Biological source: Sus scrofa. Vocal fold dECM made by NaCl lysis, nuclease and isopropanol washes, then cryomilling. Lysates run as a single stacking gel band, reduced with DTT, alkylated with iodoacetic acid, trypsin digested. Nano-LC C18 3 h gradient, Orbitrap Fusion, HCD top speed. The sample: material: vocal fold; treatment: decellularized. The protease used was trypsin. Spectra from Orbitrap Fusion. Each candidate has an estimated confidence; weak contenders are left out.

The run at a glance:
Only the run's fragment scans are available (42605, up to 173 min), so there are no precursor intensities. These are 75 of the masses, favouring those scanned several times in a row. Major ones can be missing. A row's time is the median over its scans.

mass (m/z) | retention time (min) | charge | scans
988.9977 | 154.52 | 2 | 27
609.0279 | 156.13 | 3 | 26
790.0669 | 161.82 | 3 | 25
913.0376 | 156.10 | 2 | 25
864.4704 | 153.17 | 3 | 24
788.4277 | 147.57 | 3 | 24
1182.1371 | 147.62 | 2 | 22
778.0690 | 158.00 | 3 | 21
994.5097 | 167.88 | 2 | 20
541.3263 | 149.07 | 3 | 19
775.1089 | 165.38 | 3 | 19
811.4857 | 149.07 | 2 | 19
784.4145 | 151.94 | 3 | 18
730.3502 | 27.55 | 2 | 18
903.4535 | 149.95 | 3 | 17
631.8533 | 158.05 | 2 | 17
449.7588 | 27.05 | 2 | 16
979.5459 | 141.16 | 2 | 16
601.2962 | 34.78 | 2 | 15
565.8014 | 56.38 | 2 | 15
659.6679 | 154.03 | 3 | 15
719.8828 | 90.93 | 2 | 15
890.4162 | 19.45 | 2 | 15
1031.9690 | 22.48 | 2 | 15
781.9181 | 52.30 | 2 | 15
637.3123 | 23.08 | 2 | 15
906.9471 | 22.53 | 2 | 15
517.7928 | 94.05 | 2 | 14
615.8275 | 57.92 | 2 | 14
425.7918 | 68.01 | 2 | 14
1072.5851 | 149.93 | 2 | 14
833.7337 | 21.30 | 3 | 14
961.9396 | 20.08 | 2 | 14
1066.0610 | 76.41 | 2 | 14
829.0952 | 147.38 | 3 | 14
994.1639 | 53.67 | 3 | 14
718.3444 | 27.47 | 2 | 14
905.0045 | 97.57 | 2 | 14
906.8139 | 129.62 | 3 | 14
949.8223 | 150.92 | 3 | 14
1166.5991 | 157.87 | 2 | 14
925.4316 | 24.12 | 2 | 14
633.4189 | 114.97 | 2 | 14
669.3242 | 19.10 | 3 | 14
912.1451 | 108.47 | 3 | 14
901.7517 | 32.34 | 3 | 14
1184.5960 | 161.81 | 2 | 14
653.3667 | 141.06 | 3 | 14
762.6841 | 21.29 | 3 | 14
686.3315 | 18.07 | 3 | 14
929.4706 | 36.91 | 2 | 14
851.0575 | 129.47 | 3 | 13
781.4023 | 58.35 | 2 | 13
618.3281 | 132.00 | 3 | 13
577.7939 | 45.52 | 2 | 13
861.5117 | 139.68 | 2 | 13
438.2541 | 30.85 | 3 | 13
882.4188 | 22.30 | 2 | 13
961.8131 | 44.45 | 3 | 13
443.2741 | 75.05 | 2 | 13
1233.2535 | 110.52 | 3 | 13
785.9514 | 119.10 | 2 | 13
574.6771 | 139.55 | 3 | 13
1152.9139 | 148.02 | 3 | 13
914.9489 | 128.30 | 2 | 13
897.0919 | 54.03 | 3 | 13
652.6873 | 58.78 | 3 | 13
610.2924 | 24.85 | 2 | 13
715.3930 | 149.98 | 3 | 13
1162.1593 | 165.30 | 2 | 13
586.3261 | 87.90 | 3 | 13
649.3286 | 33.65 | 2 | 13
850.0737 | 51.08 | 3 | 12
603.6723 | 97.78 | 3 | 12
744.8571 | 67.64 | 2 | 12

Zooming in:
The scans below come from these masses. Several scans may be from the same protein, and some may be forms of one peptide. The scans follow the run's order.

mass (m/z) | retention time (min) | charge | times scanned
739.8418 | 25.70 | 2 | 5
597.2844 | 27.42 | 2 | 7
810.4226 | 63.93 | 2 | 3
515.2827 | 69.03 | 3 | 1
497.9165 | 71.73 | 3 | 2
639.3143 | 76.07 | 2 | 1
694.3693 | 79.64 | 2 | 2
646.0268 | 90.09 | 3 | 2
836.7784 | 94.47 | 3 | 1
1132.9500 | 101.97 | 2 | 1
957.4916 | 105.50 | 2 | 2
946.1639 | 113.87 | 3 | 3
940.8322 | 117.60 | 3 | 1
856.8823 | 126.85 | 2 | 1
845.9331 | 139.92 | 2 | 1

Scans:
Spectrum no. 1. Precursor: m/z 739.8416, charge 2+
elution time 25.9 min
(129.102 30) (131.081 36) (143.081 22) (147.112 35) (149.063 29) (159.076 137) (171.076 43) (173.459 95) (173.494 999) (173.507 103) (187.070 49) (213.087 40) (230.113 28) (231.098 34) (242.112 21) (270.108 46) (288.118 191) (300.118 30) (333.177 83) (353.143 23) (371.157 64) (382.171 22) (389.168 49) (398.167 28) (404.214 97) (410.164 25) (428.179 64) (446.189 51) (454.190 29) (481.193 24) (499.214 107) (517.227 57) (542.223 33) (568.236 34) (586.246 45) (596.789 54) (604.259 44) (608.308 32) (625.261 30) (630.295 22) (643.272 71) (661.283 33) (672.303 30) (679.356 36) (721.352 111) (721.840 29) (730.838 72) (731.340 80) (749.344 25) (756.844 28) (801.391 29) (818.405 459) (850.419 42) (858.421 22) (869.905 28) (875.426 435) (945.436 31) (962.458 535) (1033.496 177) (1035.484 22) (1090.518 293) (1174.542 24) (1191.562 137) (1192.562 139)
Candidate: unidentified

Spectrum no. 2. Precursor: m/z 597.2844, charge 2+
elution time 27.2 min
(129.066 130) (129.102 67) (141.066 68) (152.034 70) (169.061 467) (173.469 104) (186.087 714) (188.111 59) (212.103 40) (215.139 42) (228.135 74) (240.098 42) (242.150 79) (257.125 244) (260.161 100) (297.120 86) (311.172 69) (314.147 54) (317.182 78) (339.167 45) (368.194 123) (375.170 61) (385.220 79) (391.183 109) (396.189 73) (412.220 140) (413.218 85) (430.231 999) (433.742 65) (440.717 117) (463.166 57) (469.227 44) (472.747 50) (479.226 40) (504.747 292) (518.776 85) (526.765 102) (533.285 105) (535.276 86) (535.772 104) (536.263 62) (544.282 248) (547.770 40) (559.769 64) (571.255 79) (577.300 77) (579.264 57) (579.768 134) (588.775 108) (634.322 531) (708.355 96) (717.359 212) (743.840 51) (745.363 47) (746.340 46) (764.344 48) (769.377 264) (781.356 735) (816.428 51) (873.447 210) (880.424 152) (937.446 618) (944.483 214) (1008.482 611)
Candidate: none found

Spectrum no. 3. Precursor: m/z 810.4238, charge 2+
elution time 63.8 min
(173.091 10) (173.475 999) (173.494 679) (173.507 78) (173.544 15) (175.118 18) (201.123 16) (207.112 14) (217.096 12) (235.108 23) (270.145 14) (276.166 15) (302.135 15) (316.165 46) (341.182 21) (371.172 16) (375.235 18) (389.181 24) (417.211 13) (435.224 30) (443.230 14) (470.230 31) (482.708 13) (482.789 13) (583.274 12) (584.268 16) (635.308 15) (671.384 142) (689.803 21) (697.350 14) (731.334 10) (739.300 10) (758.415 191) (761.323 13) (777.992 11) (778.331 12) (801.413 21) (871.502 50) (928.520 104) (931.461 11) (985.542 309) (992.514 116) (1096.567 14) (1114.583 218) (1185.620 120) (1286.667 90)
Candidate: FSVTAEGGLSPAQVTR (0.99)
Source protein: Sarcoplasmic/endoplasmic reticulum calcium ATPase 3 (ATP2A3, O77696)
Annotation: y10 985.54; y11 1114.58; y7 758.42; y6 671.38; y12 1185.62; y9 928.52; y13 1286.67; y8 871.50; b3-18 316.17; b4 435.22; b2 235.11; prec-18^2+ 801.41; y3 375.24; y1 175.12; internal VT 201.12; b6 635.31; internal TAE 302.14; y2 276.17; y11-18 1096.57; a2 207.11; b4-18 417.21; b2-18 217.10; internal TA 173.09; b8-18 731.33

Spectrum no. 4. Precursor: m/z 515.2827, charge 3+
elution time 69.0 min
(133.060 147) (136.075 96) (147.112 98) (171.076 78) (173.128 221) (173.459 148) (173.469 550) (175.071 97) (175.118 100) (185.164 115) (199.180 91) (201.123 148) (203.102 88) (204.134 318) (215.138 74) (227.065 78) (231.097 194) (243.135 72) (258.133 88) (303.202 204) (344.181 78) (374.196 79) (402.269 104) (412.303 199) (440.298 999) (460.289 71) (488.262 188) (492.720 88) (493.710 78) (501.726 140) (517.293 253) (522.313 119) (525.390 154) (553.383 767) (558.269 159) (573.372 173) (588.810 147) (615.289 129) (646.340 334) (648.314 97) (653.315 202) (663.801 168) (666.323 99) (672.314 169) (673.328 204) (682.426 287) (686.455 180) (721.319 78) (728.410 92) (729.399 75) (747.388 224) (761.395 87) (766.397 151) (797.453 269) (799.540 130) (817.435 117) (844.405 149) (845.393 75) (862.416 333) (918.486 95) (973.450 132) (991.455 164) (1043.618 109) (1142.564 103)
Candidate: RLGILEDTEDVVGK (0.99)
Source protein: Sarcoplasmic/endoplasmic reticulum calcium ATPase 3 (ATP2A3, O77696)
Annotation: b4 440.30; b5 553.38; y6 646.34; y8 862.42; y2 204.13; b6 682.43; b7 797.45; y5 517.29; y7 747.39; y3 303.20; a4 412.30; internal TE 231.10; y9 991.46; a5 525.39; y8-18 844.41; y9-18 973.45; y4 402.27; b10 1142.56; y1 147.11; internal TE-28 203.10; y7^2+ 374.20; y8-17 845.39; internal LE-28 215.14; internal LE 243.14

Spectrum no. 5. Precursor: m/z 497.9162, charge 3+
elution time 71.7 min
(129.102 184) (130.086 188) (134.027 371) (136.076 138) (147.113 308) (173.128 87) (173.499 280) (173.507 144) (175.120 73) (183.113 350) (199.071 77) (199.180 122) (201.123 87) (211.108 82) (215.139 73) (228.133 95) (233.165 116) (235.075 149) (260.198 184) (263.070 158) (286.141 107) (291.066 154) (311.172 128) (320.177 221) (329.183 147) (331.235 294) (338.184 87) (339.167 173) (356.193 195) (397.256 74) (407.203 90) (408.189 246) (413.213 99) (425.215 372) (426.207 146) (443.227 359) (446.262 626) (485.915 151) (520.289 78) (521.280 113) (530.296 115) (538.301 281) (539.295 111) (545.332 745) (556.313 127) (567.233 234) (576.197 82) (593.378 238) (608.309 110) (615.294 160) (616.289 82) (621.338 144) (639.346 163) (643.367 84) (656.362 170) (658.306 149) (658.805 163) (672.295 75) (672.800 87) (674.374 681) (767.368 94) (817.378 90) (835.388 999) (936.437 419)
Candidate: QVQSLTC(cm)EVDALK (0.99)
Source protein: Vimentin (VIM, P02543)
Annotation: y7 835.39; y5 545.33; y6 674.37; y4 446.26; y8 936.44; b4-18 425.22; b4 443.23; internal SL-18 183.11; y1 147.11; y3 331.24; b5-18 538.30; b3 356.19; y1-17 130.09; y1-18 129.10; y2 260.20; b3-17 339.17; y6-18 656.36; b6-18 639.35; internal TC(cm) 263.07; internal C(cm)E 291.07; internal TC(cm)-28 235.08; internal QSL 329.18; internal QSL-18 311.17; b5 556.31; internal VDA 286.14; b2 228.13; y7-18 817.38; internal SL-28 173.13; internal SL 201.12; b3-18 338.18; b2-17 211.11; internal LT 215.14

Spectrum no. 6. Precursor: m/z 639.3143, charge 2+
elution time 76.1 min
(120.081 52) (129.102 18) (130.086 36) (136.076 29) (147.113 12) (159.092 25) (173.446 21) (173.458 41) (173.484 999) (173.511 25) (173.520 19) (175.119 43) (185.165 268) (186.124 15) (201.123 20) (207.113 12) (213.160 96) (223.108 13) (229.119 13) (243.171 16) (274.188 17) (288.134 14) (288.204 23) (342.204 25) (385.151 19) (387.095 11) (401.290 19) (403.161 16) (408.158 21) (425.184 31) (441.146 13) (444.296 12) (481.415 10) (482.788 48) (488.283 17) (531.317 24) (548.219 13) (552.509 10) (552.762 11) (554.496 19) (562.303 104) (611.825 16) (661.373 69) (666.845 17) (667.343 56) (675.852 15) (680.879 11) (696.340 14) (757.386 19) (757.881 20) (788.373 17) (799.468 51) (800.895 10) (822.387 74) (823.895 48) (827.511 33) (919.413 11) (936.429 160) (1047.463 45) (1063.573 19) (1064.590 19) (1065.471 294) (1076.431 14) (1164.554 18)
Candidate: LVENC(cm)VC(cm)LLR (0.99)
Source protein: Catenin delta 1 (CTNND1, A0A5G2QJC4)
Annotation: y8 1065.47; a2 185.17; y7 936.43; y4 562.30; b2 213.16; y6 822.39; y5 661.37; y8-18 1047.46; y1 175.12; b3 342.20; y2 288.20; y3 401.29; y9 1164.55; y7-17 919.41

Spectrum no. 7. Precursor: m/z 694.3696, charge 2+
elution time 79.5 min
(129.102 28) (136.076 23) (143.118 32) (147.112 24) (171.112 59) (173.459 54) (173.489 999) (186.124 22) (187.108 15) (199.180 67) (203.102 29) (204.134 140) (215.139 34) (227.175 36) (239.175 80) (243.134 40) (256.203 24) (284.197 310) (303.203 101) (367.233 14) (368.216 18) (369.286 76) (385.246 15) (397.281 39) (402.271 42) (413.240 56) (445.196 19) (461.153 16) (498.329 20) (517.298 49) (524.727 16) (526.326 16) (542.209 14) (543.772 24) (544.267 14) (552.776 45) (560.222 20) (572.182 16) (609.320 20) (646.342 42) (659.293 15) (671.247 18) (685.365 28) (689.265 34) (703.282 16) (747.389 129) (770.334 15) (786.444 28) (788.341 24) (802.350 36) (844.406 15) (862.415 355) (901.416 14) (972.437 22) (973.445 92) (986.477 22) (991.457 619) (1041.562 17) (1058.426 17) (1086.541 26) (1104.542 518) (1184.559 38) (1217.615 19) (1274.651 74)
Against scan 4, the neutral mass is about 156.10 Da lighter. Shared peaks include scan 4's y2, y3, y4, y5, y6, y7, y8 and y9. Moved by the same mass: that scan's b4 to 284.20 (b3 here), b5 to 397.28 (b4 here), b6 to 526.33 (b5 here).
Candidate: LGILEDTEDVVGK (0.99)
Source protein: Sarcoplasmic/endoplasmic reticulum calcium ATPase 3 (ATP2A3, O77696)
Annotation: y9 991.46; y10 1104.54; y8 862.42; b3 284.20; y2 204.13; y7 747.39; y3 303.20; y9-18 973.45; a4 369.29; y12 1274.65; internal IL-28 199.18; b2 171.11; internal GILE 413.24; y5 517.30; y10^2+ 552.78; y4 402.27; y6 646.34; internal LE 243.13; b4 397.28; internal IL 227.18; internal LE-28 215.14; a2 143.12; y1-18 129.10; prec-18^2+ 685.37; y10-18 1086.54; y1 147.11; y10-18^2+ 543.77; a3 256.20; y2-18 186.12; a5 498.33; y11^2+ 609.32; internal TEDV 445.20; y11 1217.62; b5 526.33; internal DTED 461.15; y2-17 187.11; y8-18 844.41; y4-17 385.25; y10-17^2+ 544.27

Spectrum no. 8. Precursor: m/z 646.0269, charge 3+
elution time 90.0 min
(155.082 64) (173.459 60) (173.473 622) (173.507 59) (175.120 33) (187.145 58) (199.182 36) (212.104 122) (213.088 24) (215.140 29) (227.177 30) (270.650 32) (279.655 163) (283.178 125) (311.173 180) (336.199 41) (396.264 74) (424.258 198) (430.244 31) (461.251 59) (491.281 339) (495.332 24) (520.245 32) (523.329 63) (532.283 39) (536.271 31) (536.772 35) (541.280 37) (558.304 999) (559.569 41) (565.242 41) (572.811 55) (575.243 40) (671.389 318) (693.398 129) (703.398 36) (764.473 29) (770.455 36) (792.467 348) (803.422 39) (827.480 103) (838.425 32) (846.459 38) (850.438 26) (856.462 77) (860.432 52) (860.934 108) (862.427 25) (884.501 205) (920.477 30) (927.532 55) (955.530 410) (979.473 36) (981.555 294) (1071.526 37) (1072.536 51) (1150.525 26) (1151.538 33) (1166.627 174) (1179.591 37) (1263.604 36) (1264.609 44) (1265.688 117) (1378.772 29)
Candidate: VPGVGLP(ox)GVYPGGVLPGTGAR (0.70) / something unlisted (0.30)
Source protein: Elastin (A0A480N1Y7), if the peptide is right
Annotation: y6 558.30; b10 955.53; b9 792.47; y11^2+ 491.28; y7 671.39; y11 981.56; y10 884.50; internal PGVGL 424.26; internal PGVG 311.17; b13 1166.63; y6^2+ 279.66; b8 693.40; internal PGG 212.10; b14 1265.69; y9 827.48; internal PG 155.08; b6 523.33; y5 461.25; a10 927.53; y12^2+ 572.81; y7^2+ 336.20; y6-17 541.28; y8 770.46; y1 175.12; y6-18^2+ 270.65; a9 764.47; b15 1378.77; a6 495.33

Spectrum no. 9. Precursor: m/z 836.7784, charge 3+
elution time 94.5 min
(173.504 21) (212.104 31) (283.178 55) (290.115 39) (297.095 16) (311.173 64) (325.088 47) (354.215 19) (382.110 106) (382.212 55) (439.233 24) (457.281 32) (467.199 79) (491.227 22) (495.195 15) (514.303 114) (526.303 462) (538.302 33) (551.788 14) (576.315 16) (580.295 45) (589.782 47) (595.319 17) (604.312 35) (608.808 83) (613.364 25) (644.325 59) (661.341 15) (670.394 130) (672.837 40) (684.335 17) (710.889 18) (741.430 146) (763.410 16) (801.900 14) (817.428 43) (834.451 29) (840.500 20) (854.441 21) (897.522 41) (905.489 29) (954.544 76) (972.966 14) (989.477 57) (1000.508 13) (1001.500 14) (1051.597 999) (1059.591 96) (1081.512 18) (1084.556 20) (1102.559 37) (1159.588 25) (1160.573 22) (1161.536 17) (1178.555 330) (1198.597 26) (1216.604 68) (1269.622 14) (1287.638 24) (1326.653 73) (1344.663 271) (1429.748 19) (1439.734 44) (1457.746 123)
Candidate: YGAAGALGGVGDLGGAGIPGGVAGVGPAAAK (0.99)
Source protein: Elastin (A0A480N1Y7)
Annotation: y13 1051.60; y13^2+ 526.30; b17 1344.66; y9 741.43; y8 670.39; b18 1457.75; y6 514.30; y12 954.54; b17-18 1326.65; b15 1216.60; internal PGGV 311.17; b12 989.48; internal PGGVA 382.21; b18-18 1439.73; b10 817.43; y11 897.52; b13 1102.56; b7 604.31; y5 457.28; internal PGG 212.10; b15-18 1198.60; b14 1159.59; internal PGGVAG 439.23; b16 1287.64; b6 491.23; b13-18 1084.56; y10 840.50; a18 1429.75; a7 576.32; b8 661.34; b16-18 1269.62

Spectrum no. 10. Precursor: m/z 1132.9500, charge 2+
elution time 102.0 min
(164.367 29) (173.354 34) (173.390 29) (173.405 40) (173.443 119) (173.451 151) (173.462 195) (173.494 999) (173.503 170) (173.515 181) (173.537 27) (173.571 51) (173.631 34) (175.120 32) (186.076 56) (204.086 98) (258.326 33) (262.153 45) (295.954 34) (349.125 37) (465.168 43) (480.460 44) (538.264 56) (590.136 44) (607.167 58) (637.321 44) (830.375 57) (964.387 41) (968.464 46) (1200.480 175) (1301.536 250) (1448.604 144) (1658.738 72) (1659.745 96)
Candidate: C(cm)SEDNPLFTGTDC(cm)EVFESR (0.90)
Source protein: Sarcoplasmic/endoplasmic reticulum calcium ATPase 3 (ATP2A3, O77696)
Annotation: y11 1301.54; y10 1200.48; y12 1448.60; y14 isotope 1659.75; y14 1658.74; b5 607.17; y4 538.26; y2 262.15; y5 637.32; b5-17 590.14; b8 964.39; y1 175.12

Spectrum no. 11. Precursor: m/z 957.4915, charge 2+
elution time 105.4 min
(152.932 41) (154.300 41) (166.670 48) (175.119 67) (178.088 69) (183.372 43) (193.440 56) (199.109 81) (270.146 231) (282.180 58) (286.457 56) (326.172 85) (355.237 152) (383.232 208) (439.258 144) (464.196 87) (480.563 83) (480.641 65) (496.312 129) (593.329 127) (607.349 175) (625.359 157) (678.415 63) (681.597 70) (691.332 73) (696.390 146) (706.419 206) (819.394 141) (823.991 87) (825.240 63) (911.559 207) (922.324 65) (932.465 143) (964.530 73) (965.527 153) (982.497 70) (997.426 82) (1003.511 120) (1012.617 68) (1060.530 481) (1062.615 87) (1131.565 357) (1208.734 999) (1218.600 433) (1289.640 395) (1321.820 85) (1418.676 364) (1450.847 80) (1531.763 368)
Candidate: TPAILEASAGAIQNLC(cm)AGR (0.99)
Source protein: Catenin delta 1 (CTNND1, A0A5G2QJC4)
Annotation: y10 1060.53; y12 1218.60; y13 1289.64; y15 1531.76; y14 1418.68; y11 1131.57; b3 270.15; b4 383.23; b6-18 607.35; b6 625.36; a4 355.24; b7 696.39; y8 932.47; y7 819.39; b5 496.31; y9 1003.51; y4 464.20; b2 199.11; b11-18 964.53; y6 691.33; y1 175.12

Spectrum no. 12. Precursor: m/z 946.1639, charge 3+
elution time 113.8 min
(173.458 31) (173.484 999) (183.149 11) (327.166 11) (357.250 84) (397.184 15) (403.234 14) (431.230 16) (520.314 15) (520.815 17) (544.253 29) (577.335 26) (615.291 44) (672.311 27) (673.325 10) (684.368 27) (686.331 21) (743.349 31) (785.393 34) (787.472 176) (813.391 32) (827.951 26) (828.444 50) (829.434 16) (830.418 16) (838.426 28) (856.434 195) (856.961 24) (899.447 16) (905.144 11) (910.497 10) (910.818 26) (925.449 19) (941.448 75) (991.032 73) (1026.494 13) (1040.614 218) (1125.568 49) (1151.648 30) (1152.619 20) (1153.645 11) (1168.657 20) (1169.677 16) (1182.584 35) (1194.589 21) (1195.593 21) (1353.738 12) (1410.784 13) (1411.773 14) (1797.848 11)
Candidate: APGGGGAFAGIP(ox)GVGPFGGQQPGVPLGYPIK (0.70) / something unlisted (0.30)
Source protein: Elastin (A0A480N1Y7), if the peptide is right
Annotation: y10 1040.61; b11 856.43; y7 787.47; y3 357.25; y20^2+ 991.03; b14 1125.57; b8 615.29; b15 1182.58; b10 743.35; y11-17 1151.65; b11-18 838.43; y5 577.34; y16^2+ 827.95; b9 686.33; y10^2+ 520.82; internal PLGY 431.23; b6 397.18; y4 520.31; y14 1410.78; b13 1026.49; y13 1353.74; internal P(ox)GVG 327.17

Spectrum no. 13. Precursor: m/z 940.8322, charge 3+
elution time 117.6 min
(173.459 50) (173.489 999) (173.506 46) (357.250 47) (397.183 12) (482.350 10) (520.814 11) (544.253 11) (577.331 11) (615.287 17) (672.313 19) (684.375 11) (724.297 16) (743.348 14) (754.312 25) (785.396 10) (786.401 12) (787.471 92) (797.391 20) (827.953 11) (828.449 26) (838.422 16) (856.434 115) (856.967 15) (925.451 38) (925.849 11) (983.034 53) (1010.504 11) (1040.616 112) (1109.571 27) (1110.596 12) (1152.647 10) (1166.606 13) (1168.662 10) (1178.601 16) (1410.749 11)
Candidate: APGGGGAFAGIPGVGPFGGQQPGVPLGYPIK (0.90)
Source protein: Elastin (A0A480N1Y7)
Annotation: b11 856.43; y10 1040.62; y7 787.47; y20^2+ 983.03; y3 357.25; b14 1109.57; b8 615.29; b11-18 838.42; b10 743.35; b15 1166.61; b6 397.18; b13 1010.50; y5 577.33; y16^2+ 827.95; y10^2+ 520.81; prec^2+ 1410.75; y11 1168.66

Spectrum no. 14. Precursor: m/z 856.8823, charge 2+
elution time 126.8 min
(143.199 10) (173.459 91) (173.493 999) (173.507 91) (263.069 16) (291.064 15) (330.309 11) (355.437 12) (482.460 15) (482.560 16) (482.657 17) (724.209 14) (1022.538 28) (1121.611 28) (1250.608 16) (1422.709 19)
Candidate: C(cm)EGDEVEDLYELLK (0.60) / something unlisted (0.40)
Source protein: Diphthine--ammonia ligase (DPH6, A0A4X1ULS1), if the peptide is right
Annotation: y9 1121.61; y8 1022.54; y12 1422.71; a2 263.07; b2 291.06

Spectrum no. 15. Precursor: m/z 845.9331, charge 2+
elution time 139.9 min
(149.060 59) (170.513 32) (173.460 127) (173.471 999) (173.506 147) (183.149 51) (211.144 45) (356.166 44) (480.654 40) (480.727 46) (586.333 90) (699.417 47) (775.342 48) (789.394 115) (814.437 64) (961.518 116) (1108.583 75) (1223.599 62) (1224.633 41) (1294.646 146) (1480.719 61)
Candidate: IPWADFFDLPSLNR (0.99)
Source protein: GDP-fucose protein O-fucosyltransferase 2 (A0A8D1NNG7)
Annotation: y11 1294.65; y8 961.52; y13^2+ 789.39; y5 586.33; y9 1108.58; y7 814.44; y10 1223.60; y12 1480.72; a2 183.15; y6 699.42; b2 211.14

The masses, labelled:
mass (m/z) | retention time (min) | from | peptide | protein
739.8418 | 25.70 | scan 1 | unknown | -
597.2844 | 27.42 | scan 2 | unknown | -
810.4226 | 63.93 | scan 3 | FSVTAEGGLSPAQVTR | ATP2A3
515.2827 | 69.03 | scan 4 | RLGILEDTEDVVGK | ATP2A3
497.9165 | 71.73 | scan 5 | QVQSLTC(cm)EVDALK | VIM
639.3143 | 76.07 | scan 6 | LVENC(cm)VC(cm)LLR | CTNND1
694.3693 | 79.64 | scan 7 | LGILEDTEDVVGK | ATP2A3
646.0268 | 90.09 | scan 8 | VPGVGLP(ox)GVYPGGVLPGTGAR (uncertain) | Elastin (A0A480N1Y7), if the peptide is right
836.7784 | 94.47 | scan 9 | YGAAGALGGVGDLGGAGIPGGVAGVGPAAAK | Elastin (A0A480N1Y7)
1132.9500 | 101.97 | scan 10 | C(cm)SEDNPLFTGTDC(cm)EVFESR | ATP2A3
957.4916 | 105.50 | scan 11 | TPAILEASAGAIQNLC(cm)AGR | CTNND1
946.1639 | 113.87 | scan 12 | APGGGGAFAGIP(ox)GVGPFGGQQPGVPLGYPIK (uncertain) | Elastin (A0A480N1Y7), if the peptide is right
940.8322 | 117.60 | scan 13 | APGGGGAFAGIPGVGPFGGQQPGVPLGYPIK | Elastin (A0A480N1Y7)
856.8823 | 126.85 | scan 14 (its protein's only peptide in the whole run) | C(cm)EGDEVEDLYELLK (uncertain) | DPH6, if the peptide is right (rests on one peptide)
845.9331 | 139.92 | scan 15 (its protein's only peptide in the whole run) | IPWADFFDLPSLNR | GDP-fucose protein O-fucosyltransferase 2 (A0A8D1NNG7) (rests on one peptide)

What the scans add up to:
- Scans 3, 4, 7 and 10: 4 peptides of Sarcoplasmic/endoplasmic reticulum calcium ATPase 3 (ATP2A3, O77696). These scans cover residues 16-31, 638-651 and 876-894 of its 999 residues.
- Scans 6 and 11: 2 peptides of Catenin delta 1 (CTNND1, A0A5G2QJC4). These scans cover residues 513-522 and 615-633 of its 1007 residues.
- Scans 9 and 13: 2 peptides of Elastin (A0A480N1Y7). These scans cover residues 186-216 and 616-646 of its 770 residues. Scans 8 and 12 may belong here too.